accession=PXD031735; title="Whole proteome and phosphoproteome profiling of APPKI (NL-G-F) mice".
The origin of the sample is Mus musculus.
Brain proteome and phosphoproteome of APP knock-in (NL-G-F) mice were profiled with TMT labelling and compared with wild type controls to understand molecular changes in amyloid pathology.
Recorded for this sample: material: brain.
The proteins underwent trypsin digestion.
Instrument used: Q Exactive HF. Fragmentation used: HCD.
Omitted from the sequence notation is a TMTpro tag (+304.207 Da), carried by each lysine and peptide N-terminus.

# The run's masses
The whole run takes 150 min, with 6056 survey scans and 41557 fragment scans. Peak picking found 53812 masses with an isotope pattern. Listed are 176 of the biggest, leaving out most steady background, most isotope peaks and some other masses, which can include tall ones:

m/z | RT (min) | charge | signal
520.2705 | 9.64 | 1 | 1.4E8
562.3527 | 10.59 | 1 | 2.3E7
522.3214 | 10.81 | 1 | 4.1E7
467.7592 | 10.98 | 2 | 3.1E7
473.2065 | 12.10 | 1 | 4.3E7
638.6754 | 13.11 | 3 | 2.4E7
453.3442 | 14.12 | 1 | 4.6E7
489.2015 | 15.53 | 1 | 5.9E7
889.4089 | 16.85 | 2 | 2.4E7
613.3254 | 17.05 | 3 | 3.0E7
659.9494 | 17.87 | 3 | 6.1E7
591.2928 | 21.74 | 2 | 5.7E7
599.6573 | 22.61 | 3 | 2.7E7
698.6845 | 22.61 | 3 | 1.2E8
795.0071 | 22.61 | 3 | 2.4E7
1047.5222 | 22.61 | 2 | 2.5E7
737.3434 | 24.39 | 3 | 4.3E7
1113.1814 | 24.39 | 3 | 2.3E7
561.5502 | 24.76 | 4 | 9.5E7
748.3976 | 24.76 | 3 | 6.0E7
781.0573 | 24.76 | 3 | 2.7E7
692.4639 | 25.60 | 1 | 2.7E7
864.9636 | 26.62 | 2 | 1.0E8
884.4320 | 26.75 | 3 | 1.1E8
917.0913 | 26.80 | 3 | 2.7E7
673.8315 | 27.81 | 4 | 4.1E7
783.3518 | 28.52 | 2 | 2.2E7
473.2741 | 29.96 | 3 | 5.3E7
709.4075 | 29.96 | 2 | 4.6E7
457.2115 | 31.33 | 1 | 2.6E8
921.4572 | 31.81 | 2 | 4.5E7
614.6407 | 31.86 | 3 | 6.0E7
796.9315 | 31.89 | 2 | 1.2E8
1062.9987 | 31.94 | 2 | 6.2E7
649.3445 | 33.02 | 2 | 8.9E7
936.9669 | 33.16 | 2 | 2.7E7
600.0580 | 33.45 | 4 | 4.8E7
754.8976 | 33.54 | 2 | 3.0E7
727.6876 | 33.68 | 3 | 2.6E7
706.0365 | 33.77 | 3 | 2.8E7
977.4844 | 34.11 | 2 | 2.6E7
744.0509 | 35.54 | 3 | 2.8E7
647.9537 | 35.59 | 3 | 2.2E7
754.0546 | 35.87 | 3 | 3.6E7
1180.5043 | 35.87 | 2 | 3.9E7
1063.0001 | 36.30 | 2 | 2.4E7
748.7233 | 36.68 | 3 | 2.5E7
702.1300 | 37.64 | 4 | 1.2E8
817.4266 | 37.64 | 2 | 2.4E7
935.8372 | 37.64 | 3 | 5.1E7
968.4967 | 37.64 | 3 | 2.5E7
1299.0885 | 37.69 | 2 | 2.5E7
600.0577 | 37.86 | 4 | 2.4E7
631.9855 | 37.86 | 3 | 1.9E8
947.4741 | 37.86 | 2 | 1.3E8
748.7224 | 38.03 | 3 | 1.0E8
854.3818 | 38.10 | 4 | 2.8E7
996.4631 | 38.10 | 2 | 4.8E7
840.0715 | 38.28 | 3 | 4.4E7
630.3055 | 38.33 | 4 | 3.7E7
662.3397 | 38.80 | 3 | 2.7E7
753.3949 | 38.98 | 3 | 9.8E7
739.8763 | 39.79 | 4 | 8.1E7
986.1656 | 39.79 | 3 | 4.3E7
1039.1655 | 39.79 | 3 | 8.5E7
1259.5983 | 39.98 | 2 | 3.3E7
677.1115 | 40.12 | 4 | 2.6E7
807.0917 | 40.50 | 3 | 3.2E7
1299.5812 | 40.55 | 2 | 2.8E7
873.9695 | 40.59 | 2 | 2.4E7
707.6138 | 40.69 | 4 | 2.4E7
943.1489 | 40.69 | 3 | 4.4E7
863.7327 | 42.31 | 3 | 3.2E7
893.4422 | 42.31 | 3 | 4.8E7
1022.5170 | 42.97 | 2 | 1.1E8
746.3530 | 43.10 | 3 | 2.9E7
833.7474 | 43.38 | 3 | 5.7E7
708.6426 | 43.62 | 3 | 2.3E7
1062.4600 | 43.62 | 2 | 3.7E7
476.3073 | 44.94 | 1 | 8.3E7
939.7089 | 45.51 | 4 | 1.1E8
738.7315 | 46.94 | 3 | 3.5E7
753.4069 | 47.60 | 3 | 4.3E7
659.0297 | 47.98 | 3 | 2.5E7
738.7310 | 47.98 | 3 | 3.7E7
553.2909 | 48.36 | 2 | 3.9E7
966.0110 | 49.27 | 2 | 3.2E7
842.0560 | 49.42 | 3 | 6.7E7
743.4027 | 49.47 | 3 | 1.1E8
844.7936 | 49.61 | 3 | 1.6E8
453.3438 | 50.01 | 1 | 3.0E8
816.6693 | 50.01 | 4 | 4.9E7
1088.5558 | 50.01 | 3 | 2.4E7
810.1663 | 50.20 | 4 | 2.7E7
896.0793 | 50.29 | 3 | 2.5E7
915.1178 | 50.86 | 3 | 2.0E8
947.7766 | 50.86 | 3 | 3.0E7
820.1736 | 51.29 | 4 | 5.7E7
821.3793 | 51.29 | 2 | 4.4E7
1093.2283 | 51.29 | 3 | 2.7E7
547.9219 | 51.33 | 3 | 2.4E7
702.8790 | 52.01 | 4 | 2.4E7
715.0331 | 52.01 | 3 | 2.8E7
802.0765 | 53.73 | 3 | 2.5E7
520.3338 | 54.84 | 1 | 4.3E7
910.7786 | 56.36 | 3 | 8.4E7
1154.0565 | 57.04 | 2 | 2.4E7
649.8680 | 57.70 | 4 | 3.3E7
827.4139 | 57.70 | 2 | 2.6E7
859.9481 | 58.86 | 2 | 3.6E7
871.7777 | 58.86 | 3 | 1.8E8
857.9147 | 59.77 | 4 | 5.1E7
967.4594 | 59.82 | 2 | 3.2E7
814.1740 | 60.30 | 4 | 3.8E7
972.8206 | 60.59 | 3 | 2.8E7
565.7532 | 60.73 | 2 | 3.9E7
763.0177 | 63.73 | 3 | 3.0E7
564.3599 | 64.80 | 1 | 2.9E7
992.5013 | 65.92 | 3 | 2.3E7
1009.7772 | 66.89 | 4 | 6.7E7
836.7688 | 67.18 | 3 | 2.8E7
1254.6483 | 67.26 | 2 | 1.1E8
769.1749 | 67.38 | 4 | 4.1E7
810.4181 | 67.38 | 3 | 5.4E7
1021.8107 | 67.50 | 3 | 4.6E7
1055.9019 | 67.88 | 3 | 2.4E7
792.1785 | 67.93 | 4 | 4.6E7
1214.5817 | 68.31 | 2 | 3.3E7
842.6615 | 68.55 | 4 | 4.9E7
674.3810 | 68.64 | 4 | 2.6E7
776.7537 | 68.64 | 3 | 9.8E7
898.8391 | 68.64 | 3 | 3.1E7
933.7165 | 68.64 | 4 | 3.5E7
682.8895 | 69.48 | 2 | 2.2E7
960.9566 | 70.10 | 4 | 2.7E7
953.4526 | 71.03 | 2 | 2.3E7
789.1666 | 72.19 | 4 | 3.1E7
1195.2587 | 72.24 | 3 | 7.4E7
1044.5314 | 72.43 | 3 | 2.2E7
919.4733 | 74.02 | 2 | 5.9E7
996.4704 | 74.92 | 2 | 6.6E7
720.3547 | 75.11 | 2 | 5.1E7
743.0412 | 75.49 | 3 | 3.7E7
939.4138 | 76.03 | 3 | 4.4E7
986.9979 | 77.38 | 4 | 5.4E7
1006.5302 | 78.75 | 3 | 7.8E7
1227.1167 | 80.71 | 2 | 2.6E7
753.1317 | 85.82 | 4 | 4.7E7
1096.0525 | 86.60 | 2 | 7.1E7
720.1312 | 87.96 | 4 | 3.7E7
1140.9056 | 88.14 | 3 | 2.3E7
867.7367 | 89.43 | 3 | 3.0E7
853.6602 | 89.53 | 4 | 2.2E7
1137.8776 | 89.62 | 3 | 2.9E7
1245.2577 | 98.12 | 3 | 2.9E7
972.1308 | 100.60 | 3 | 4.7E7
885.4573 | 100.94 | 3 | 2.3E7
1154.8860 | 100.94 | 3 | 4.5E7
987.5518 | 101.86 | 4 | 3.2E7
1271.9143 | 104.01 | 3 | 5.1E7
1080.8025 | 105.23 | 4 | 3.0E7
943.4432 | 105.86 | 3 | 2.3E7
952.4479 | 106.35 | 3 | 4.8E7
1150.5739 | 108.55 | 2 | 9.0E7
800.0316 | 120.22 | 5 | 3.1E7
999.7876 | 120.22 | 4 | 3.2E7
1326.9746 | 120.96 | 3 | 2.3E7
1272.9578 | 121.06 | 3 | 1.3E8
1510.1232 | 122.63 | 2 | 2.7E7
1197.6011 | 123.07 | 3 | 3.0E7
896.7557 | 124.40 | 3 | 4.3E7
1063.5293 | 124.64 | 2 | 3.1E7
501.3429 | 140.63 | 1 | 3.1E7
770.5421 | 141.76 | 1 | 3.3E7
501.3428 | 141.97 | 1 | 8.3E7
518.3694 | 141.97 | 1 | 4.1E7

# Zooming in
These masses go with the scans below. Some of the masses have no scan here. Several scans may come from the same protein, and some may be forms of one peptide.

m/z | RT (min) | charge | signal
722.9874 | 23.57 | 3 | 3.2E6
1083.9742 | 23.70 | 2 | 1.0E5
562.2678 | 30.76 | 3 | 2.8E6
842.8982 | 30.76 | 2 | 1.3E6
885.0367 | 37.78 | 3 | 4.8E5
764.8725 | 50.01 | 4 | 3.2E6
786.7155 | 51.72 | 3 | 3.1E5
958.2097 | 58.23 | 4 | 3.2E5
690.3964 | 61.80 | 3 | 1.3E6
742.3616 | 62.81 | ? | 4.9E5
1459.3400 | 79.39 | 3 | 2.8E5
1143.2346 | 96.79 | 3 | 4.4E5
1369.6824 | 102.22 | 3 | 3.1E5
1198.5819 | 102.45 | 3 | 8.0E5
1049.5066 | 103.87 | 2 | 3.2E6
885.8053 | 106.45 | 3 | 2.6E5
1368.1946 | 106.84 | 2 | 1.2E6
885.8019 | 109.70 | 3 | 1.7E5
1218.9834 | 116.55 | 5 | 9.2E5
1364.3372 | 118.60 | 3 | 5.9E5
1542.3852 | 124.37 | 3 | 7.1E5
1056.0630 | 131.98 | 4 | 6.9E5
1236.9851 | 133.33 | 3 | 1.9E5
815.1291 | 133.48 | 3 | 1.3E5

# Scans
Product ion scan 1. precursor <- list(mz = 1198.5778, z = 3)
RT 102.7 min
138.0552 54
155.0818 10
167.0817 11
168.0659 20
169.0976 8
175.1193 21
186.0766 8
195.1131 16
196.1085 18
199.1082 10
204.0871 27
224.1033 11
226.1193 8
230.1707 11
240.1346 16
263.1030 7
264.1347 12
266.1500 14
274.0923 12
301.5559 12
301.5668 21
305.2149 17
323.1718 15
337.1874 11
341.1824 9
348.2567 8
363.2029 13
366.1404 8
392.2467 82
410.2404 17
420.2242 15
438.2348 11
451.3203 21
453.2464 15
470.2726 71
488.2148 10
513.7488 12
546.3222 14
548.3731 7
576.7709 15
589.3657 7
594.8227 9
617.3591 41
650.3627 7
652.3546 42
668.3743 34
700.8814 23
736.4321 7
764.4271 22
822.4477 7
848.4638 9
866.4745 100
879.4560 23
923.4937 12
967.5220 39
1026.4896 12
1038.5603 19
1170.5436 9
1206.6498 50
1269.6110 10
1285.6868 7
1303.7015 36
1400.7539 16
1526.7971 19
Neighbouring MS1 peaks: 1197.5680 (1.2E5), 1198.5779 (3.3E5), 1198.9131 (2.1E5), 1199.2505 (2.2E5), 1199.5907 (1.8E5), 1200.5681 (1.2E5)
Peak annotations: y1 +R (175.1193), y4 +PPT (470.2726), y6 +PT (668.3743), y8 +PT (866.4745), y9 +T (967.5220), y10 +A (1038.5603), y12 +PA (1206.6498), y13 +P (1303.7015), y13^2 (652.3546), y14 +P (1400.7539), y14^2 (700.8814), b1 +S (392.2467), b3 +PG (546.3222), b4 +A (617.3591), b5 +F (764.4271), b6 +D (879.4560), b7 +M[+15.9949] (1026.4896), b9 +SG (1170.5436), b10 +V (1269.6110), y4-NH3 (453.2464), y6-H2O (650.3627), y8-H2O (848.4638), y12-H2O^2 (594.8227), y13-H2O (1285.6868), y16-H3PO4 (1526.7971), a4 (589.3657), a5 (736.4321), internal PG (155.0818), internal PA (169.0976), internal PP (195.1131), internal TP (199.1082), internal PGA (226.1193), internal PAA (240.1346), internal FD (263.1030), internal PPA (266.1500), internal PPAA (337.1874), internal PAAT (341.1824), internal PPPA (363.2029), internal PPAAT (438.2348), internal PGAFD (488.2148), whole tag (305.2149)
Assignment: SPGAFDM[+15.9949]SGVGGSLAESVGS[+79.9663]PPPAATPTPTPPTR
Posterior probability: 90%
Other contenders: SPGAFDM[+15.9949]SGVGGS[+79.9663]LAESVGSPPPAATPTPTPPTR, 5%
The fragments leave the site open.

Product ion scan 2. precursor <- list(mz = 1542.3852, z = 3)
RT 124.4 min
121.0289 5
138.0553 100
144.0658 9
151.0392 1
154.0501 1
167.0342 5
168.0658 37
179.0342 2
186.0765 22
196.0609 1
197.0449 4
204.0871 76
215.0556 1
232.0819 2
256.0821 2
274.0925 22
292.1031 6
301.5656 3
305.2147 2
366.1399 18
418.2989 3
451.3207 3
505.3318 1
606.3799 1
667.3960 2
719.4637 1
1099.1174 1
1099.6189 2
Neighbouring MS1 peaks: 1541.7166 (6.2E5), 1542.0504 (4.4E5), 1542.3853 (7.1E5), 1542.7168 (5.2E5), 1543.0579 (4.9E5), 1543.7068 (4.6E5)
Peak annotations: -
Assignment: unknown

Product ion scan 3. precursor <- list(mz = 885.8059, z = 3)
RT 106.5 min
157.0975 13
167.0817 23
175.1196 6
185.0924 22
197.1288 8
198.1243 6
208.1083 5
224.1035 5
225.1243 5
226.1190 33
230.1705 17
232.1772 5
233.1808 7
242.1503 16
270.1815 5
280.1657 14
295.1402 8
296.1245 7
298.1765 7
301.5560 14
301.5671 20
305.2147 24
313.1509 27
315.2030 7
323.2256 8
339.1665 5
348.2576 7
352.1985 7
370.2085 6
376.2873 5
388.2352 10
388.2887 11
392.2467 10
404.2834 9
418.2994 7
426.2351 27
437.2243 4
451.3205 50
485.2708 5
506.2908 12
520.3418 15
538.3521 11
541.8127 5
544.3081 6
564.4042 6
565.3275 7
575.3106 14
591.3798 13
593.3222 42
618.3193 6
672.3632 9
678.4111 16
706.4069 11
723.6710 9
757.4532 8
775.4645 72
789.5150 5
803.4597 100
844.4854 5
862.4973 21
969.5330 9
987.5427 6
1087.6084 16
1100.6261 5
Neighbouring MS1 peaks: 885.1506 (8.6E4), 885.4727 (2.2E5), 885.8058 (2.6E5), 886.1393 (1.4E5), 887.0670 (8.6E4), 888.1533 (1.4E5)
Peak annotations: y1 +K (451.3205), y2 +S[+79.9663] (618.3193), y5^2 +PSA (437.2243), b1 +S (392.2467), b2 +N (506.2908), b3 +S (593.3222), b5 +PL (803.4597), b7 +PS (987.5427), b8 +I (1100.6261), y2-H3PO4 (520.3418), y3-H3PO4 (591.3798), y4-H3PO4 (678.4111), y5-H3PO4 (775.4645), y5-H3PO4^2 (388.2352), y6-H3PO4 (862.4973), y8-H3PO4 (1087.6084), y8-H3PO4^2 (544.3081), b3-H2O (575.3106), b4-H2O (672.3632), b7-H2O (969.5330), a3 (565.3275), internal SP-CO (157.0975), internal SP-H2O (167.0817), internal SP (185.0924), internal QP-CO (198.1243), internal QP (226.1190), internal IQ (242.1503), internal SPL-H2O (280.1657), internal PQS-H2O (295.1402), internal SPL (298.1765), internal PQS (313.1509), internal QLQ (370.2085), internal PSIQ (426.2351), whole tag (305.2147)
Assignment: SNSPLPSIQLQPQSPSAS[+79.9663]K picked at isotope +1
Posterior probability: 95%

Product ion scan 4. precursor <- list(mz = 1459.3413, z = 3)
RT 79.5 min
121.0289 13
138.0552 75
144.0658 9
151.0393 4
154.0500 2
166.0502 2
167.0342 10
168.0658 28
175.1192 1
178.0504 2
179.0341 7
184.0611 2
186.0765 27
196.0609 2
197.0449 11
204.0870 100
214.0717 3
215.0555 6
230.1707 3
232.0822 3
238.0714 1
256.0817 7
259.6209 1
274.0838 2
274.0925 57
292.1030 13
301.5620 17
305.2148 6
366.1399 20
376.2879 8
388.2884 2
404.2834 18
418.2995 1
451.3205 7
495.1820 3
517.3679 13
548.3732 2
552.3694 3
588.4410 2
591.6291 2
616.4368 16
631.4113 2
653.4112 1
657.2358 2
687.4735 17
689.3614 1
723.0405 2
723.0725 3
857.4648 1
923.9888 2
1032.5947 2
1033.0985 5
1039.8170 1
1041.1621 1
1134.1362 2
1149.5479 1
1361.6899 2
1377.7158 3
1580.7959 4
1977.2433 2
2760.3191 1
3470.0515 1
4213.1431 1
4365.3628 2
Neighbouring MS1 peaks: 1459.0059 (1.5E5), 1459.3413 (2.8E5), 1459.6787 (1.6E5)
Peak annotations: y1 +K (451.3205), y2 +T (552.3694), y3 +T (653.4112), y10 (1377.7158), y10^2 (689.3614), b1 +V (404.2834), b2 +L (517.3679), b3 +V (616.4368), b4 +A (687.4735), a1 (376.2879), a3 (588.4410), ox HexNAc fragment (138.0552), ox HexNAc fragment (144.0658), ox HexNAc-2H2O (168.0658), ox HexNAc-H2O (186.0765), ox HexNAc (204.0870), ox HexHexNAc (366.1399), Y0^2 (1032.5947), Y1^2 (1134.1362), whole tag (305.2148)
Assignment: VLVAPPSEEANTTK with an N-glycan of about 2312 Da, composition not settled
Posterior probability: 90%

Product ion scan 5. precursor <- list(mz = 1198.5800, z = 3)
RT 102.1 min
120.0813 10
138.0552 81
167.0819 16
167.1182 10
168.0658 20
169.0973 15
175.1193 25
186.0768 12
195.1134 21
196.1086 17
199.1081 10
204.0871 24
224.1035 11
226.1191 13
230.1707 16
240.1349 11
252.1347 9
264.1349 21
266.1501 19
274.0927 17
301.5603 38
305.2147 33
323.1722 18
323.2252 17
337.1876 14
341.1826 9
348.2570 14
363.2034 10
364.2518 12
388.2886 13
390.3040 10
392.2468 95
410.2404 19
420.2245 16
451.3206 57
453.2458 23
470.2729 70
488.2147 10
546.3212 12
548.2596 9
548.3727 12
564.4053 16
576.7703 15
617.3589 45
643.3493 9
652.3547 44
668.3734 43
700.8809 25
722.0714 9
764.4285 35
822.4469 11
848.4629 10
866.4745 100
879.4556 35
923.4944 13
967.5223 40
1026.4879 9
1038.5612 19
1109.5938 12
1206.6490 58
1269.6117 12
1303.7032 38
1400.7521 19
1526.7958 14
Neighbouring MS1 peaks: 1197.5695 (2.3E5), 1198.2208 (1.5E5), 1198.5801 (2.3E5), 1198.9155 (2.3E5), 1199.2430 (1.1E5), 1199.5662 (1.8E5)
Same precursor as scan 1. The peaks in common include scan 1's y8, y9, y10, y12, y13, y13^2, y14 and y14^2.
Peak annotations: y1 +R (175.1193), y4 +PPT (470.2729), y6 +PT (668.3734), y8 +PT (866.4745), y9 +T (967.5223), y10 +A (1038.5612), y11 +A (1109.5938), y12 +P (1206.6490), y13 +P (1303.7032), y13^2 (652.3547), y14 +P (1400.7521), y14^2 (700.8809), b1 +S (392.2468), b3 +PG (546.3212), b4 +A (617.3589), b5 +F (764.4285), b6 +D (879.4556), b7 +M[+15.9949] (1026.4879), b10 +SGV (1269.6117), y4-NH3 (453.2458), y8-H2O (848.4629), y13-H2O^2 (643.3493), y16-H3PO4 (1526.7958), a1 (364.2518), internal PP-CO (167.1182), internal PA (169.0973), internal PP (195.1134), internal TP (199.1081), internal PGA (226.1191), internal PAA (240.1349), internal PPA (266.1501), internal PPAA (337.1876), internal PAAT (341.1826), internal PPPA (363.2034), internal PGAFD (488.2147), imm F (120.0813), whole tag (305.2147)
Assignment: SPGAFDM[+15.9949]SGVGGSLAESVGS[+79.9663]PPPAATPTPTPPTR
Posterior probability: 65%
Other contenders: SPGAFDM[+15.9949]S[+79.9663]GVGGSLAESVGSPPPAATPTPTPPTR, 25%; SPGAFDM[+15.9949]SGVGGS[+79.9663]LAESVGSPPPAATPTPTPPTR, 5%
The fragments leave the site open.

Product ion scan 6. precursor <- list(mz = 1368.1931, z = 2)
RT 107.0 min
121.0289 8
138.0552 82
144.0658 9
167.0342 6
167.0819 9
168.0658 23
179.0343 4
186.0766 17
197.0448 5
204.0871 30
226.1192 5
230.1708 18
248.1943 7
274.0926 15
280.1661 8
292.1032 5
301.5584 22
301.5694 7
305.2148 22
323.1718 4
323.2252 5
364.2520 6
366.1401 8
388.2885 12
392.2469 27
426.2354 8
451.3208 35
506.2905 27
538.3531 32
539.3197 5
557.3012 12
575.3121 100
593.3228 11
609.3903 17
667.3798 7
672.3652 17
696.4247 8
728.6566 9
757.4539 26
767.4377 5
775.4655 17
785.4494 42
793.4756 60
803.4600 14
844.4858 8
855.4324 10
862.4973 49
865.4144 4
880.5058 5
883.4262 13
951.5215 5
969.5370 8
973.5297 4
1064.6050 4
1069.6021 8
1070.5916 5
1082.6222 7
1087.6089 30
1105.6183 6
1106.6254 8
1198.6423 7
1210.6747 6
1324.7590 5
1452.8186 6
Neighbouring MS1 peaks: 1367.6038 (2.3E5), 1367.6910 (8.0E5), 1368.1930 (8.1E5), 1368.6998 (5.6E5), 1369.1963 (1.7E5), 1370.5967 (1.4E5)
Peak annotations: y1 +K (451.3208), y2 +S (538.3531), y3 +A (609.3903), y4 +S (696.4247), y5 +P (793.4756), b1 +S (392.2469), b2 +N (506.2905), b5 +S[+79.9663]PL (883.4262), y5-H2O (775.4655), y6-H3PO4 (862.4973), y8-H3PO4 (1087.6089), b3-H3PO4 (575.3121), b4-H3PO4 (672.3652), b5-H3PO4 (785.4494), b5-H2O (865.4144), b7-H3PO4 (969.5370), b8-H3PO4 (1082.6222), b9-H3PO4 (1210.6747), a1 (364.2520), a5 (855.4324), internal QP (226.1192), internal PSIQ (426.2354), internal PSIQL (539.3197), internal PSIQLQ (667.3798), whole tag (305.2148)
Assignment: SNS[+79.9663]PLPSIQLQPQS[+79.9663]PSASK picked at isotope +1
Posterior probability: 98%

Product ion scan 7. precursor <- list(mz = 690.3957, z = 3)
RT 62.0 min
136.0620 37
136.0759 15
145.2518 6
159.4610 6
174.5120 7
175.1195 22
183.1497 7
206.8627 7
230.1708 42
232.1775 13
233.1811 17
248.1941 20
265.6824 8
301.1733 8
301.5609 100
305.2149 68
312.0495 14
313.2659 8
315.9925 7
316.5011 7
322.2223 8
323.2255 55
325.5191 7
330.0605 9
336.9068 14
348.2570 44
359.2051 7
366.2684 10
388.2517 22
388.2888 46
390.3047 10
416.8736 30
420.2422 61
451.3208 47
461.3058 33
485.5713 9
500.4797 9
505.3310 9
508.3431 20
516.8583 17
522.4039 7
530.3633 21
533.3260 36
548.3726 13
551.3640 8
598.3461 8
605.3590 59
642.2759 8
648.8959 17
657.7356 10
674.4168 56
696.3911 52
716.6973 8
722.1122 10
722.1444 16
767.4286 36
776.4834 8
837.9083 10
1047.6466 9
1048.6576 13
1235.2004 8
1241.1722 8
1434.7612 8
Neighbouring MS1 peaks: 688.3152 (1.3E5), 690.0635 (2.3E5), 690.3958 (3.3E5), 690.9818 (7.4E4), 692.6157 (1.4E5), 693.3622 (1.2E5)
Peak annotations: y1 +K (451.3208), y2 +G (508.3431), b1 +D (420.2422), b2 +L (533.3260), b3 +Y (696.3911), b4 +A (767.4286), b6^2 +PK (648.8959), y4-H3PO4 (674.4168), a2 (505.3310), imm Y (136.0759), whole tag (305.2149)
Assignment: DLYAPKPS[+79.9663]GK picked at isotope +1
Posterior probability: 99%

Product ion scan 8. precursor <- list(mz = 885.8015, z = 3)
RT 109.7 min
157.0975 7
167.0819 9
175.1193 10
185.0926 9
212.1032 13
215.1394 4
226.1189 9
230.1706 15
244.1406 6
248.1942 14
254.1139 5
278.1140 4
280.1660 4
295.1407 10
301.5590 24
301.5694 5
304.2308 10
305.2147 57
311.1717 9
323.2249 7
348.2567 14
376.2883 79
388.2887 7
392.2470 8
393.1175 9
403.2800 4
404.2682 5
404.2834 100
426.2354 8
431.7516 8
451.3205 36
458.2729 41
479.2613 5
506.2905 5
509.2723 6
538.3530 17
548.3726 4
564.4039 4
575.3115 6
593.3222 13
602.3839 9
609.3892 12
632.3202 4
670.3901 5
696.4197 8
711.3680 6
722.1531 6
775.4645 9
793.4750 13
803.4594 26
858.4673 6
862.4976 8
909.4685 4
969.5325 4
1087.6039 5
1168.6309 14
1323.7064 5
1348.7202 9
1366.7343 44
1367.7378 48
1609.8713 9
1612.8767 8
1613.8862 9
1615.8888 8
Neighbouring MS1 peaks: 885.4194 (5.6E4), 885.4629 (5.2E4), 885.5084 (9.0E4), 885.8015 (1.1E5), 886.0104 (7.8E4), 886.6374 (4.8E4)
Peak annotations: y1 +K (451.3205), y2 +S (538.3530), y3 +A (609.3892), y4 +S (696.4197), y5 +P (793.4750), b1 +S (392.2470), b2 +N (506.2905), b3 +S (593.3222), b5 +PL (803.4594), y5-H2O (775.4645), y6-H3PO4 (862.4976), y6-H3PO4^2 (431.7516), y8-H3PO4 (1087.6039), b3-H2O (575.3115), b7-H2O (969.5325), internal PQS[+79.9663] (393.1175), internal PSIQ (426.2354), whole tag (305.2147)
Assignment: SNSPLPSIQLQPQS[+79.9663]PSASK picked at isotope +1
Posterior probability: 75%
Other contenders: SNSPLPS[+79.9663]IQLQ[+0.9840]PQSPSASK, 5%; other, 20%

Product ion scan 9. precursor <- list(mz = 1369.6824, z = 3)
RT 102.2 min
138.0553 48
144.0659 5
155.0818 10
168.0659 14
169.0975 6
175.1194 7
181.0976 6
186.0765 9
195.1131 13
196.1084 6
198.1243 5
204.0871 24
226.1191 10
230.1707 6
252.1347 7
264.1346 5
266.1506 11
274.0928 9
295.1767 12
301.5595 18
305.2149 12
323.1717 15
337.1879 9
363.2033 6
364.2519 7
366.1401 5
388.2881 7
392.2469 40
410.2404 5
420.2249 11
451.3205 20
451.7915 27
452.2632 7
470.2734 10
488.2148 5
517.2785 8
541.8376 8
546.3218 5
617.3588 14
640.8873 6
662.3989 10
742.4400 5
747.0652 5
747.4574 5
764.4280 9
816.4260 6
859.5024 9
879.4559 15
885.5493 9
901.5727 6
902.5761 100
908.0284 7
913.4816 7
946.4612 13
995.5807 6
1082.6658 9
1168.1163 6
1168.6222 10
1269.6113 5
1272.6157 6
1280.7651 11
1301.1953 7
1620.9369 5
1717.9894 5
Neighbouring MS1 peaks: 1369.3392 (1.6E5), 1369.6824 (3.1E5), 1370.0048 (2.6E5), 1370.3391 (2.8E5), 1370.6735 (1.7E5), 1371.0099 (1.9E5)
Peak annotations: y1 +K (451.3205), y5 (902.5761), y5^2 (451.7915), b1 +S (392.2469), b3 +PG (546.3218), b4 +A (617.3588), b5 +F (764.4280), b6 +D (879.4559), b10 (1269.6113), y5-NH3 (885.5493), y7-H3PO4 (1082.6658), y7-H3PO4^2 (541.8376), y9-H3PO4 (1280.7651), y9-H3PO4^2 (640.8873), y13-H3PO4 (1620.9369), y14-H3PO4 (1717.9894), y14-H3PO4^2 (859.5024), y15-H3PO4^2 (908.0284), a1 (364.2519), internal PG (155.0818), internal PA (169.0975), internal PP (195.1131), internal PGA (226.1191), internal PPA (266.1506), internal PPAA (337.1879), internal PPPA (363.2033), internal PPTR (452.2632), internal PGAFD (488.2148), whole tag (305.2149)
Assignment: SPGAFDM[+15.9949]SGVGGSLAESVGS[+79.9663]PPPAATPTPT[+79.9663]PPTRK picked at isotope +1
Posterior probability: 60%
Other contenders: SPGAFDM[+15.9949]SGVGGS[+79.9663]LAESVGSPPPAATPTPT[+79.9663]PPTRK picked at isotope +1, 15%; SPGAFDM[+15.9949]SGVGGSLAES[+79.9663]VGSPPPAATPTPT[+79.9663]PPTRK picked at isotope +1, 10%; other, 15%
The fragments leave the site open.

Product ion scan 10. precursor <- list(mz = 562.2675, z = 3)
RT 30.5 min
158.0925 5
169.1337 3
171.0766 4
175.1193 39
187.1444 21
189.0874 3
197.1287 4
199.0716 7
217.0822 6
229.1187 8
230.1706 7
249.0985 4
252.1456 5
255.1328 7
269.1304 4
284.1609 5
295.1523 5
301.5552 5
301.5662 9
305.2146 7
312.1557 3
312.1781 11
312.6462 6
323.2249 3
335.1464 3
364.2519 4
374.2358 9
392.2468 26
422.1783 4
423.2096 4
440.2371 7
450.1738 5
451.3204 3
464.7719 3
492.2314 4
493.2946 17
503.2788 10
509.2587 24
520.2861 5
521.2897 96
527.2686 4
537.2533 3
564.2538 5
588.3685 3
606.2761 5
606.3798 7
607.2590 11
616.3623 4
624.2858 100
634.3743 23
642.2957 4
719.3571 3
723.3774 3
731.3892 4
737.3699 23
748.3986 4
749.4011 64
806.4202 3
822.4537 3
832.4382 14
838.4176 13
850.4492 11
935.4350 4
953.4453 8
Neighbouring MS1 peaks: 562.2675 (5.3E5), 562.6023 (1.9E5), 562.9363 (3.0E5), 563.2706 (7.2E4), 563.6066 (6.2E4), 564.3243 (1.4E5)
Peak annotations: y1 +R (175.1193), y2 +H (312.1781), y3 +Q (440.2371), b1 +S (392.2468), b2 +E (521.2897), b3 +L (634.3743), b4 +D (749.4011), b5 +T (850.4492), y1-NH3 (158.0925), y2-NH3 (295.1523), y3-NH3 (423.2096), y4-H3PO4 (509.2587), y4-H3PO4^2 (255.1328), y5-H3PO4 (624.2858), y5-H3PO4^2 (312.6462), y6-H3PO4 (737.3699), y7-H3PO4 (838.4176), y8-H3PO4 (953.4453), b2-H2O (503.2788), b3-H2O (616.3623), b4-H2O (731.3892), b5-H2O (832.4382), a1 (364.2519), a2 (493.2946), a3 (606.3798), a5 (822.4537), internal DT-CO (189.0874), internal DT-H2O (199.0716), internal DT (217.0822), internal LD (229.1187), whole tag (305.2146)
Assignment: SELDTIDS[+79.9663]QHR
Posterior probability: 99%

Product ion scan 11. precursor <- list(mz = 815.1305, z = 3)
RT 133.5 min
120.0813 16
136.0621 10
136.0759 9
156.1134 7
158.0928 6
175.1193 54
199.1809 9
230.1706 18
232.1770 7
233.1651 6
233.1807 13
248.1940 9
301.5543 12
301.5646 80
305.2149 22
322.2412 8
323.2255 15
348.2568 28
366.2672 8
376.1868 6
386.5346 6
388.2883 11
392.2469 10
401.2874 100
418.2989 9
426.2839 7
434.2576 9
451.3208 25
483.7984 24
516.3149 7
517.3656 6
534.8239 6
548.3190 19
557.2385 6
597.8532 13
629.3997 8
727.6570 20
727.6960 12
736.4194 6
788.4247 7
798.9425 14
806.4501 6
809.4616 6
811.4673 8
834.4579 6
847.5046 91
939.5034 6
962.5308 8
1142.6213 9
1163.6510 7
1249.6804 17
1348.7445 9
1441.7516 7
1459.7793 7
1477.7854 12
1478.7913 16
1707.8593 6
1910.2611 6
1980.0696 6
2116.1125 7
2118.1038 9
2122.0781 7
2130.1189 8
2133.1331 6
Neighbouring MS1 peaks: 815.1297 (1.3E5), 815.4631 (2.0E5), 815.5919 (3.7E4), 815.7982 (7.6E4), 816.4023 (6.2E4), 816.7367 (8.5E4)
Peak annotations: y1 +R (175.1193), y3 +LI (401.2874), y4 +D (516.3149), y5 +L (629.3997), y7 +AF (847.5046), y8 +D (962.5308), y11 +SSL (1249.6804), y12 +V (1348.7445), y13 +E (1477.7854), b2^2 +KN (426.2839), b3^2 +D (483.7984), b4^2 +E (548.3190), b5^2 +V (597.8532), b9^2 (798.9425), b10^2 +A (834.4579), y1-NH3 (158.0928), y13-H2O (1459.7793), internal FLD (376.1868), imm F (120.0813), whole tag (305.2149), y13 M+1 (1478.7913)
Assignment: KNDEVSSLDAFLDLIR
Posterior probability: 99%

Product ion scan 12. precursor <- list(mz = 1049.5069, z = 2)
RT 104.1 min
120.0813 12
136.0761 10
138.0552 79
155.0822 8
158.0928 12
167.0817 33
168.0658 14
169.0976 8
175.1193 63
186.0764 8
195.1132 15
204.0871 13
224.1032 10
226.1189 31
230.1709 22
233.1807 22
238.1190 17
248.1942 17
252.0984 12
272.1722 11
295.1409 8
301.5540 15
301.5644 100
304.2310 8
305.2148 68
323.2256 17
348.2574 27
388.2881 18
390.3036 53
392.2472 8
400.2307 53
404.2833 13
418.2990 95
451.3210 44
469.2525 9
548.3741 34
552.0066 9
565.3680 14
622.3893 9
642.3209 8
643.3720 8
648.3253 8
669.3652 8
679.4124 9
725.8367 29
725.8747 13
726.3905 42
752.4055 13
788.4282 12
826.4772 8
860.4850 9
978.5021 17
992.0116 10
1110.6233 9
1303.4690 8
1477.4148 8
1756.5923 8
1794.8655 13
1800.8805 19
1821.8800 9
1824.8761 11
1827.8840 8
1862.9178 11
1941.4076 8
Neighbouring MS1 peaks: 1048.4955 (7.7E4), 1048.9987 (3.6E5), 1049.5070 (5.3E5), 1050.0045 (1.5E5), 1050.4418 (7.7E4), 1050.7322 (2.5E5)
Peak annotations: y1 +R (175.1193), y3 +PQ (400.2307), y7 (788.4282), b1 +L (418.2990), b2 +F (565.3680), b3 +G (622.3893), b4 +G (679.4124), b5 +F (826.4772), y1-NH3 (158.0928), y4-H2O (469.2525), y6-H2O (669.3652), a1 (390.3036), imm F (120.0813), whole tag (305.2148)
Assignment: LFGGFNS[+79.9663]SDTVTSPQR picked at isotope +1
Posterior probability: 45%
Other contenders: LFGGFNSSDTVTS[+79.9663]PQR picked at isotope +1, 25%; LFGGFNSS[+79.9663]DTVTSPQR picked at isotope +1, 20%
The fragments leave the site open.

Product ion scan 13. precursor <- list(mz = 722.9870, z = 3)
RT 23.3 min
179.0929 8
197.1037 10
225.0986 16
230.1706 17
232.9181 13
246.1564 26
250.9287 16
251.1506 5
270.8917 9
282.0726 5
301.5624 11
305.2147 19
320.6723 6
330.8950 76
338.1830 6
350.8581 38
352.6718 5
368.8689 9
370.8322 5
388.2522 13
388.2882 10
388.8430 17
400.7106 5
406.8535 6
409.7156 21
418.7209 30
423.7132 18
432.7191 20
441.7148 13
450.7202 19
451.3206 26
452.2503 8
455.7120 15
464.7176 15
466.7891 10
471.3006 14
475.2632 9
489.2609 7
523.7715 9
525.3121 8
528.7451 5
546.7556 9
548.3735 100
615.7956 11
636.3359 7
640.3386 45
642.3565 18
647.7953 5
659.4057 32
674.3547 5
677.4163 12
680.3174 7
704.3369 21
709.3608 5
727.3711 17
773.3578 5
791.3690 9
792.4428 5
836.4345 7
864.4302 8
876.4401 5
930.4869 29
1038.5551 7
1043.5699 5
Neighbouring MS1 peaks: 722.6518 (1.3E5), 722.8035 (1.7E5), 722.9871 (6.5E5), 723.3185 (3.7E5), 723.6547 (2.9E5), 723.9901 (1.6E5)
Peak annotations: y1 +K (451.3206), y2 +P (548.3735), y3 +E (677.4163), y4 +D (792.4428), b1 +M[+15.9949] (452.2503), b3 +HD (704.3369), b3^2 (352.6718), b4 +S (791.3690), b5^2 +H (464.7176), y3-H2O (659.4057), b2-CH4SO (525.3121), b3-CH4SO (640.3386), b4-CH4SO (727.3711), b4-H2O (773.3578), b5-CH4SO (864.4302), b5-H2O^2 (455.7120), internal SHL (338.1830), whole tag (305.2147)
Assignment: M[+15.9949]HDSHLS[+79.9663]S[+79.9663]DEPK
Posterior probability: 95%

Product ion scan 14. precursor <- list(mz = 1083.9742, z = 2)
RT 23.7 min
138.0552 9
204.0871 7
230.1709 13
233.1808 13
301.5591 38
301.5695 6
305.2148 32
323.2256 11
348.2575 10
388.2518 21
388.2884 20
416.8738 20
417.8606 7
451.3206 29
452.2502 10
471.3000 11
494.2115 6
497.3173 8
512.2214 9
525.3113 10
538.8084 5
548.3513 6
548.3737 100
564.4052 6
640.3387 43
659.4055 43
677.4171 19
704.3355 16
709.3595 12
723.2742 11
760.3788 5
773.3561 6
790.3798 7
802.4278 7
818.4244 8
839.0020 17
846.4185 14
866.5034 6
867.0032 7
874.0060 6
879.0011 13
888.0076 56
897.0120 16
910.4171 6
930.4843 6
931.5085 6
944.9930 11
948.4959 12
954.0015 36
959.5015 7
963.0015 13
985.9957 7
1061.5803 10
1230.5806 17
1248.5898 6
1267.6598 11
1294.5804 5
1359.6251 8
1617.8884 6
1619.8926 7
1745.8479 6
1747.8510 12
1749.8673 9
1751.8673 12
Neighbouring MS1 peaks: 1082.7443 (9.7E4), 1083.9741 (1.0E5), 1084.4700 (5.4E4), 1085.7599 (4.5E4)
Same neutral mass as scan 13, at another charge and at about the same time. A modification may sit on another residue here, which would move the fragments between the two sites. Shared peaks include scan 13's b1, b3, y1, y2 and y3.
Peak annotations: y1 +K (451.3206), y2 +P (548.3737), y3 +E (677.4171), b1 +M[+15.9949] (452.2502), b3 +HD (704.3355), y3-H2O (659.4055), y6-H3PO4 (948.4959), y7-H3PO4 (1061.5803), b2-CH4SO (525.3113), b3-CH4SO (640.3387), b4-H3PO4 (773.3561), b5-H3PO4 (910.4171), whole tag (305.2148)
Assignment: M[+15.9949]HDS[+79.9663]HLSS[+79.9663]DEPK
Posterior probability: 50%
Other contenders: M[+15.9949]HDS[+79.9663]HLS[+79.9663]SDEPK, 45%
The fragments leave the site open.

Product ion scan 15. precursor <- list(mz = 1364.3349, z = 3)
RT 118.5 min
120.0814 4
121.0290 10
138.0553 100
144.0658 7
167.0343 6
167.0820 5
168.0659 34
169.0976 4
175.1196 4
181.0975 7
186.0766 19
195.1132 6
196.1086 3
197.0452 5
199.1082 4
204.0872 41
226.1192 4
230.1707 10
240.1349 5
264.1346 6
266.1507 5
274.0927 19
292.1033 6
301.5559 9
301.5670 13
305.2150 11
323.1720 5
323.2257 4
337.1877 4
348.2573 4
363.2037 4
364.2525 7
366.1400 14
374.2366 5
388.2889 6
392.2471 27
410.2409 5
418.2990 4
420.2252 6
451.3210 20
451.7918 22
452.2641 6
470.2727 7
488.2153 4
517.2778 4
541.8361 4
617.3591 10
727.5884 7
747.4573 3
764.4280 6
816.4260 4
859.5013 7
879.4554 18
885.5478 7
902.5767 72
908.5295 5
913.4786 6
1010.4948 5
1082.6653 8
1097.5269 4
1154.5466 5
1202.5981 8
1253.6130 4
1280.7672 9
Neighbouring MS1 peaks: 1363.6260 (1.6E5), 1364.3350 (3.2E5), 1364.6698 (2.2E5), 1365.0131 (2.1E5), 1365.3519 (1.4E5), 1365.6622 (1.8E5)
Peak annotations: y1 +K (451.3210), y5 (902.5767), y5^2 (451.7918), b1 +S (392.2471), b4 +PGA (617.3591), b5 +F (764.4280), b6 +D (879.4554), b7 +M (1010.4948), b8 +S (1097.5269), b9 +G (1154.5466), b10 +V (1253.6130), y5-NH3 (885.5478), y7-H3PO4 (1082.6653), y7-H3PO4^2 (541.8361), y9-H3PO4 (1280.7672), y14-H3PO4^2 (859.5013), a1 (364.2525), internal PGA (226.1192), internal PAA (240.1349), internal PPA (266.1507), internal PPAA (337.1877), internal PPPA (363.2037), internal PPTR (452.2641), internal PGAFD (488.2153), imm F (120.0814), whole tag (305.2150)
Assignment: SPGAFDMSGVGGSLAESVGS[+79.9663]PPPAATPTPT[+79.9663]PPTRK picked at isotope +1
Posterior probability: 40%
Other contenders: SPGAFDMSGVGGS[+79.9663]LAESVGSPPPAATPTPT[+79.9663]PPTRK picked at isotope +1, 25%; SPGAFDMSGVGGSLAES[+79.9663]VGSPPPAATPTPT[+79.9663]PPTRK picked at isotope +1, 15%; SPGAFDMSGVGGSLAESVGSPPPAAT[+79.9663]PTPT[+79.9663]PPTRK picked at isotope +1, 5%; other, 15%
The fragments leave the site open.

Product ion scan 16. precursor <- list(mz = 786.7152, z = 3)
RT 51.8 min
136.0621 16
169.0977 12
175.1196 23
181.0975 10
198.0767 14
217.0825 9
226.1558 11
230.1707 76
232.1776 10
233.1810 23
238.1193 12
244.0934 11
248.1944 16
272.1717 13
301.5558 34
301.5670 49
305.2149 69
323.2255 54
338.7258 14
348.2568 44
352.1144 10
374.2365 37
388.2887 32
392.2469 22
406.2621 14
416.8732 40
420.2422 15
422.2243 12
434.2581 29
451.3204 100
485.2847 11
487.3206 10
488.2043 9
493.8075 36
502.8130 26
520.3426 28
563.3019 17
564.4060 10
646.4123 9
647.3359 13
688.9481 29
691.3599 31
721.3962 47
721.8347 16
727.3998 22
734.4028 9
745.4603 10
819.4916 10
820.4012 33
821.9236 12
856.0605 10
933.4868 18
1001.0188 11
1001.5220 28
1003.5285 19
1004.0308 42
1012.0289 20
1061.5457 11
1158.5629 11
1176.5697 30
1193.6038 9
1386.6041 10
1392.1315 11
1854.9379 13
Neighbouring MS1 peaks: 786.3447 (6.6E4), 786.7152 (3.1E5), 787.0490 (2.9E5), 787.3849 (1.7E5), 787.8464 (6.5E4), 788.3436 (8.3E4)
Peak annotations: y1 +K (451.3204), b1 +E (434.2581), b2 +E (563.3019), b3 +Q (691.3599), b4 +E (820.4012), b5 +L (933.4868), b6 +Q (1061.5457), b7 +D (1176.5697), y2-H3PO4 (520.3426), y3-H3PO4^2 (338.7258), y4-H3PO4^2 (422.2243), b7-H2O (1158.5629), b11-H3PO4^2 (821.9236), a1 (406.2621), whole tag (305.2149)
Assignment: EEQELQDIQS[+79.9663]RS[+79.9663]K
Posterior probability: 99%

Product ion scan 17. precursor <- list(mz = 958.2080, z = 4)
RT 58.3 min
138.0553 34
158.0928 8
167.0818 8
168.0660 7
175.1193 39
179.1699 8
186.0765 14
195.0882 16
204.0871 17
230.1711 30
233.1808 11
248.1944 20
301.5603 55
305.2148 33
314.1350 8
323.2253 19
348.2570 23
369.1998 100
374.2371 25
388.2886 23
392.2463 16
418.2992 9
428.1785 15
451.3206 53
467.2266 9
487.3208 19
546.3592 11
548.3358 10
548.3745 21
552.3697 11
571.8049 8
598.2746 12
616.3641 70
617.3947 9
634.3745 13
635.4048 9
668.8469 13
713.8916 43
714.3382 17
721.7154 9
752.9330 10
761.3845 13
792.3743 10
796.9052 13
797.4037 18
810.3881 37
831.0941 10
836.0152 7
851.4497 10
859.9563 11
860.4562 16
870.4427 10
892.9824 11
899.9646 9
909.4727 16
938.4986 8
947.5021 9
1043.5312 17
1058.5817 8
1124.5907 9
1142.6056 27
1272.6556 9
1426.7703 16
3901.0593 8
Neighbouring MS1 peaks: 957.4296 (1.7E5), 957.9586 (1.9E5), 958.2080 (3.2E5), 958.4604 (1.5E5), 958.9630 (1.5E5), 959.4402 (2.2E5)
Peak annotations: y1 +R (175.1193), y3 +GH (369.1998), y8 (810.3881), y11 +PSK (1426.7703), y11^2 (713.8916), b3 +S[+79.9663]LE (714.3382), y1-NH3 (158.0928), y8-H2O (792.3743), b2-H3PO4 (487.3208), b3-H3PO4 (616.3641), b7-H3PO4 (1043.5312), b8-H3PO4 (1142.6056), b10-H3PO4^2 (668.8469), b13-H3PO4^2 (761.3845), b14-H3PO4^2 (796.9052), b15-H3PO4^2 (870.4427), internal EPS (314.1350), internal PSEN (428.1785), internal PSK (617.3947), whole tag (305.2148), b14-H3PO4^2 M+1 (797.4037)
Assignment: S[+79.9663]LEPSENVHGAGGAFPASQT[+79.9663]PSKPASADGHR picked at isotope +2
Posterior probability: 70%
Other contenders: S[+79.9663]LEPSENVHGAGGAFPAS[+79.9663]QTPSKPASADGHR picked at isotope +2, 15%; other, 15%
The fragments leave the site open.

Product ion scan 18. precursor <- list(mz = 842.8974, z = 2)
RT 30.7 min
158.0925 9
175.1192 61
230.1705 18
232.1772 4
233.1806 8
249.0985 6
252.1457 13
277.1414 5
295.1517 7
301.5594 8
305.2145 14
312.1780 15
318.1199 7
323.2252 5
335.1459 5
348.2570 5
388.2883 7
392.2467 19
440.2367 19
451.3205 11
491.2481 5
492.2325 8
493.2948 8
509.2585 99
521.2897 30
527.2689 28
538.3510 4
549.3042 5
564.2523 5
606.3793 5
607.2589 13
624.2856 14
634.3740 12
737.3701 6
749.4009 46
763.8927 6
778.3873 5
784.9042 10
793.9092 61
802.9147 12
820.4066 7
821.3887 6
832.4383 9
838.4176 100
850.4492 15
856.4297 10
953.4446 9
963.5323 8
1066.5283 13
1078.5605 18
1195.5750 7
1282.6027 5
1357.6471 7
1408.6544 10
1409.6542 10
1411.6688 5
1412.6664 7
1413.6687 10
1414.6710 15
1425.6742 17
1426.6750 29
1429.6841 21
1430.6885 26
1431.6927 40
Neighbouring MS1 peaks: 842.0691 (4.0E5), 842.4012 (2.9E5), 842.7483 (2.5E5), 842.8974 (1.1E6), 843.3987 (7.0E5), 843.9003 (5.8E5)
Same neutral mass as scan 10, at another charge and at about the same time. Recurring here: that scan's b1, b2, b3, b4, b5, y1, y2 and y3.
Peak annotations: y1 +R (175.1192), y2 +H (312.1780), y3 +Q (440.2367), b1 +S (392.2467), b2 +E (521.2897), b3 +L (634.3740), b4 +D (749.4009), b5 +T (850.4492), b6 +I (963.5323), b7 +D (1078.5605), y1-NH3 (158.0925), y2-NH3 (295.1517), y4-H3PO4 (509.2585), y5-H3PO4 (624.2856), y6-H3PO4 (737.3701), y7-H3PO4 (838.4176), y8-H3PO4 (953.4446), y9-H3PO4 (1066.5283), y10-H3PO4 (1195.5750), b5-H2O (832.4383), a2 (493.2948), a3 (606.3793), parent-H3PO4^2 (793.9092), whole tag (305.2145)
Assignment: SELDTIDS[+79.9663]QHR
Posterior probability: 99%

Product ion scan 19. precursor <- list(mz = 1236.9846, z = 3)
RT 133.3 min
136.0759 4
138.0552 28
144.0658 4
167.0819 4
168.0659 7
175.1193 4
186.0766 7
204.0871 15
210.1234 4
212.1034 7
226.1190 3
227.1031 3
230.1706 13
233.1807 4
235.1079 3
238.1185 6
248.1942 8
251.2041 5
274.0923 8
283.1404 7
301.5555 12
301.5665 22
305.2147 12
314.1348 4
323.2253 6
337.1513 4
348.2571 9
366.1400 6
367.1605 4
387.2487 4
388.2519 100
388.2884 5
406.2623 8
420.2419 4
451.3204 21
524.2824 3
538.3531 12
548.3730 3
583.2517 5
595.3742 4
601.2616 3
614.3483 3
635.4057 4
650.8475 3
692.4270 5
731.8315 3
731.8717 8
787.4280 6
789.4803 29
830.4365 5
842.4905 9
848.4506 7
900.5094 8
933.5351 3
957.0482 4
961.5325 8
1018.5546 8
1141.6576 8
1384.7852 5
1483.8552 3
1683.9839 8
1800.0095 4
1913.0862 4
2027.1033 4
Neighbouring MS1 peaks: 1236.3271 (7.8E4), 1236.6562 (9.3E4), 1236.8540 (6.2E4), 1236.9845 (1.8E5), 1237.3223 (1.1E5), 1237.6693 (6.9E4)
Peak annotations: y1 +K (451.3204), y2 +S (538.3531), y3 +G (595.3742), y4 +P (692.4270), y5 +P (789.4803), y9 (1141.6576), y11 +SR (1384.7852), y12 +V (1483.8552), y14 +SL (1683.9839), y14^2 (842.4905), y17 +DLD (2027.1033), b3-H3PO4 (614.3483), b5-H3PO4 (848.4506), b6-H3PO4 (961.5325), b7-H3PO4 (1018.5546), internal PNA (283.1404), internal PES (314.1348), whole tag (305.2147)
Assignment: T[+79.9663]PESFLGPNAALVDLDSLVSRPGPTPPGSK picked at isotope +1
Posterior probability: 40%
Other contenders: T[+79.9663]PESFLGPN[+0.9840]AALVDLDSLVSRPGPTPPGSK, 30%; TPES[+79.9663]FLGPNAALVDLDSLVSRPGPTPPGSK picked at isotope +1, 20%

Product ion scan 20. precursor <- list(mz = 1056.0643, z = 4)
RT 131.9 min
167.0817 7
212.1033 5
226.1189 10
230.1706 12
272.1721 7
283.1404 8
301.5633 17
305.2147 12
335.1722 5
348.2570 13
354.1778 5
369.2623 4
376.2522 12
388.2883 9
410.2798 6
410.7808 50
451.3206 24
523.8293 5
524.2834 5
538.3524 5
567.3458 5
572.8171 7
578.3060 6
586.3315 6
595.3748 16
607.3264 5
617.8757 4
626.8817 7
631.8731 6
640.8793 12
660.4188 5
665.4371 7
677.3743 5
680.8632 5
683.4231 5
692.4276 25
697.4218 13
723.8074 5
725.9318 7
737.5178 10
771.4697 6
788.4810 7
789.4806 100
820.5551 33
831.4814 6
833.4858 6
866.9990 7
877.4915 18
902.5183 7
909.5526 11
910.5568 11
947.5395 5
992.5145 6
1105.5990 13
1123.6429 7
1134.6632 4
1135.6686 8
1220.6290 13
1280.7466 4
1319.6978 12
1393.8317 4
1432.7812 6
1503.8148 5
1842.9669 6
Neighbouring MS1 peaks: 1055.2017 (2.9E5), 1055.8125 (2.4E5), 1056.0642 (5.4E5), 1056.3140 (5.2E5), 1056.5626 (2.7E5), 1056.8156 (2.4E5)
Peak annotations: y1 +K (451.3206), y2 +S (538.3524), y3 +G (595.3748), y4 +P (692.4276), y5 +P (789.4806), b1 +K (737.5178), b1^2 (369.2623), b4^2 +T[+79.9663]PE (572.8171), y5-H2O (771.4697), y9-H3PO4 (1123.6429), y14-H3PO4^2 (833.4858), y16-H3PO4^2 (947.5395), b2-H3PO4 (820.5551), b2-H3PO4^2 (410.7808), b4-H3PO4^2 (523.8293), b5-H3PO4^2 (567.3458), b5-H2O^2 (607.3264), b6-H3PO4 (1280.7466), b6-H3PO4^2 (640.8793), b6-H2O^2 (680.8632), b7-H3PO4 (1393.8317), b7-H3PO4^2 (697.4218), b8-H3PO4^2 (725.9318), b10-H3PO4^2 (831.4814), b11-H3PO4^2 (866.9990), b12-H3PO4^2 (902.5183), b17-NH3^2 (1220.6290), internal PN (212.1033), internal PNA (283.1404), internal PNAA (354.1778), whole tag (305.2147)
Assignment: KT[+79.9663]PESFLGPNAALVDLDSLVSRPGPT[+79.9663]PPGSK picked at isotope +1
Posterior probability: 85%
Other contenders: KT[+79.9663]PESFLGPNAALVDLDSLVS[+79.9663]RPGPTPPGSK picked at isotope +1, 10%; KT[+79.9663]PESFLGPNAALVDLDS[+79.9663]LVSRPGPTPPGSK picked at isotope +1, 5%
The fragments leave the site open.

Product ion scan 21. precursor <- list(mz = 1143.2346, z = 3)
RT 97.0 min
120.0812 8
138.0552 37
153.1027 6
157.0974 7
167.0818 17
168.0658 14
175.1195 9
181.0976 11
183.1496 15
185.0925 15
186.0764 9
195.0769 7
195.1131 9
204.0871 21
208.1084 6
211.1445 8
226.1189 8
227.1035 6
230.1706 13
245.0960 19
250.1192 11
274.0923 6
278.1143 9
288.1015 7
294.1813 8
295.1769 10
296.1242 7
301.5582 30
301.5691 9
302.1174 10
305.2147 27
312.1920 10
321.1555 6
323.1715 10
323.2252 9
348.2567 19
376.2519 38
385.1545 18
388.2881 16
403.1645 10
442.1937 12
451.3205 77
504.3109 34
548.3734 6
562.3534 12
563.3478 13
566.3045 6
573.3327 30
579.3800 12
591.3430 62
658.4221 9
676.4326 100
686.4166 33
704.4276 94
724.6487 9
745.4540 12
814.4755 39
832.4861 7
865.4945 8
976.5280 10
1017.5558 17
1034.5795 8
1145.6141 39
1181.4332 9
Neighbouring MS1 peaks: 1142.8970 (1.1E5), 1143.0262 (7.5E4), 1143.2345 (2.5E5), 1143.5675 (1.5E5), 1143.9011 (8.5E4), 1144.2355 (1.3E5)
Peak annotations: y1 +K (451.3205), y2 +Q (579.3800), y3 +P (676.4326), b1 +A (376.2519), b2 +Q (504.3109), b3 +S (591.3430), b4 +L (704.4276), b7 +PSE (1017.5558), b8 +Q (1145.6141), y2-NH3 (562.3534), y3-H2O (658.4221), y4-H3PO4 (745.4540), y5-H3PO4 (832.4861), b3-H2O (573.3327), b4-H2O (686.4166), a1 (348.2567), a3 (563.3478), internal PS-CO (157.0974), internal PS-H2O (167.0818), internal LP-CO (183.1496), internal PS (185.0925), internal LP (211.1445), internal QP (226.1189), internal PM[+15.9949] (245.0960), internal PLT-H2O (294.1813), internal PM[+15.9949]G (302.1174), internal PLT (312.1920), internal PM[+15.9949]GT (403.1645), internal PSEQ (442.1937), imm F (120.0812), whole tag (305.2147)
Assignment: AQSLPSEQPM[+15.9949]GTFSPLTTSDTSS[+79.9663]PQK picked at isotope +1
Posterior probability: 85%
Other contenders: other, 15%

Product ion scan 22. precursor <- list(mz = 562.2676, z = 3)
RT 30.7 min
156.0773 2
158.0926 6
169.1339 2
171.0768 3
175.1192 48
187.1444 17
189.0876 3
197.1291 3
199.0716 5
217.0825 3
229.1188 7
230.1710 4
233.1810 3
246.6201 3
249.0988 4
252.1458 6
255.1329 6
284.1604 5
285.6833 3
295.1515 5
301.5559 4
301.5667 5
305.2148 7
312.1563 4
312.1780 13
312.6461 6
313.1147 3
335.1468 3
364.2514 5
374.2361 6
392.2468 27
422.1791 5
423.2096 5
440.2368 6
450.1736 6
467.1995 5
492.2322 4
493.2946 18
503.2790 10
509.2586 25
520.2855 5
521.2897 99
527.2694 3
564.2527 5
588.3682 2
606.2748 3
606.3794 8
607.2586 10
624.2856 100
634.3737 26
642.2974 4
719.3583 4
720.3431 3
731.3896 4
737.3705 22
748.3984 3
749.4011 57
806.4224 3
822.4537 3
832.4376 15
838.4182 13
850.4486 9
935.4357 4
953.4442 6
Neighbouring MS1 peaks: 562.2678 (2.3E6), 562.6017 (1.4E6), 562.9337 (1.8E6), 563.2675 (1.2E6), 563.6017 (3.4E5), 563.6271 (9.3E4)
The same precursor as scan 10 and at about the same time. The peaks in common include scan 10's b1, b2, b3, b4, b5, y1, y2 and y3.
Peak annotations: y1 +R (175.1192), y2 +H (312.1780), y3 +Q (440.2368), b1 +S (392.2468), b2 +E (521.2897), b3 +L (634.3737), b4 +D (749.4011), b5 +T (850.4486), y1-NH3 (158.0926), y2-NH3 (295.1515), y3-NH3 (423.2096), y4-H3PO4 (509.2586), y4-H3PO4^2 (255.1329), y5-H3PO4 (624.2856), y5-H3PO4^2 (312.6461), y6-H3PO4 (737.3705), y7-H3PO4 (838.4182), y8-H3PO4 (953.4442), b2-H2O (503.2790), b4-H2O (731.3896), b5-H2O (832.4376), a1 (364.2514), a2 (493.2946), a3 (606.3794), a5 (822.4537), internal DT-CO (189.0876), internal DT-H2O (199.0716), internal DT (217.0825), internal LD (229.1188), whole tag (305.2148)
Assignment: SELDTIDS[+79.9663]QHR
Posterior probability: 99%

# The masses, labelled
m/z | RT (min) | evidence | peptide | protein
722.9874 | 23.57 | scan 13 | M[+15.9949]HDSHLS[+79.9663]S[+79.9663]DEPK | Slc1a2
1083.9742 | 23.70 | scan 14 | M[+15.9949]HDS[+79.9663]HLSS[+79.9663]DEPK (site uncertain) | Slc1a2
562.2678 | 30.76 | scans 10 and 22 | SELDTIDS[+79.9663]QHR | Slc1a2
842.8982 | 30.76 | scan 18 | SELDTIDS[+79.9663]QHR | Slc1a2
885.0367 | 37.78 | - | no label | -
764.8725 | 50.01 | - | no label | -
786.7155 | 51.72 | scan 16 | EEQELQDIQS[+79.9663]RS[+79.9663]K | Gpm6b
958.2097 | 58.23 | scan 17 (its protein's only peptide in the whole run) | S[+79.9663]LEPSENVHGAGGAFPASQT[+79.9663]PSKPASADGHR picked at isotope +2 (site uncertain) | Src (rests on one peptide)
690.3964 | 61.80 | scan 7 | DLYAPKPS[+79.9663]GK picked at isotope +1 | Pcdh1
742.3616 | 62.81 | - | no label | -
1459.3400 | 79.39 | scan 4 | VLVAPPSEEANTTK with an N-glycan of about 2312 Da, composition not settled | Slc1a2
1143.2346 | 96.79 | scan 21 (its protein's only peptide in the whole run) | AQSLPSEQPM[+15.9949]GTFSPLTTSDTSS[+79.9663]PQK picked at isotope +1 | Pak6 (rests on one peptide)
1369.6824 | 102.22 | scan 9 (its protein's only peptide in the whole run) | SPGAFDM[+15.9949]SGVGGSLAESVGS[+79.9663]PPPAATPTPT[+79.9663]PPTRK picked at isotope +1 (site uncertain) | Epn1 (rests on one peptide)
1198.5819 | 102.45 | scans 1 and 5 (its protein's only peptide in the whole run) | SPGAFDM[+15.9949]SGVGGSLAESVGS[+79.9663]PPPAATPTPTPPTR (site uncertain) | Epn1 (rests on one peptide)
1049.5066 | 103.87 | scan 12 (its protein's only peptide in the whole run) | LFGGFNS[+79.9663]SDTVTSPQR picked at isotope +1 (site uncertain) | Src (rests on one peptide)
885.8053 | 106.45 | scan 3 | SNSPLPSIQLQPQSPSAS[+79.9663]K picked at isotope +1 | Pcdh1
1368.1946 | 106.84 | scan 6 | SNS[+79.9663]PLPSIQLQPQS[+79.9663]PSASK picked at isotope +1 | Pcdh1
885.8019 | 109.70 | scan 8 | SNSPLPSIQLQPQS[+79.9663]PSASK picked at isotope +1 (modification uncertain) | Pcdh1
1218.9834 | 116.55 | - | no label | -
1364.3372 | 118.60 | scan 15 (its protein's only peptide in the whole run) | SPGAFDMSGVGGSLAESVGS[+79.9663]PPPAATPTPT[+79.9663]PPTRK picked at isotope +1 (site uncertain) | Epn1 (rests on one peptide)
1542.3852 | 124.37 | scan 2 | no label | -
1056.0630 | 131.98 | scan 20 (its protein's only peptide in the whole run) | KT[+79.9663]PESFLGPNAALVDLDSLVSRPGPT[+79.9663]PPGSK picked at isotope +1 (site uncertain) | Epn1 (rests on one peptide)
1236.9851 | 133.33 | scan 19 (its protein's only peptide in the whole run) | T[+79.9663]PESFLGPNAALVDLDSLVSRPGPTPPGSK picked at isotope +1 (modification uncertain) | Epn1 (rests on one peptide)
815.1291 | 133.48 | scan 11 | KNDEVSSLDAFLDLIR | Slc1a2

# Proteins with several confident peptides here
- Scans 1, 5, 9, 15, 19 and 20: 4 peptides of Epsin-1 (Epn1, Q80VP1). These scans cover residues 434-498 of its 575 residues.
- Scans 3, 6, 7 and 8: 2 peptides of Protocadherin 1 (Pcdh1, F7BJK1). These scans cover residues 734-743 and 810-828 of its 1077 residues.
- Scans 4, 10, 11, 13, 14, 18 and 22: 4 peptides of Excitatory amino acid transporter 2 (Slc1a2, P43006). These scans cover residues 18-29, 158-173, 195-208 and 498-508 of its 572 residues.
- Scans 12 and 17: 2 peptides of Proto-oncogene tyrosine-protein kinase Src (Src, P05480). These scans cover residues 17-47 and 62-77 of its 535 residues.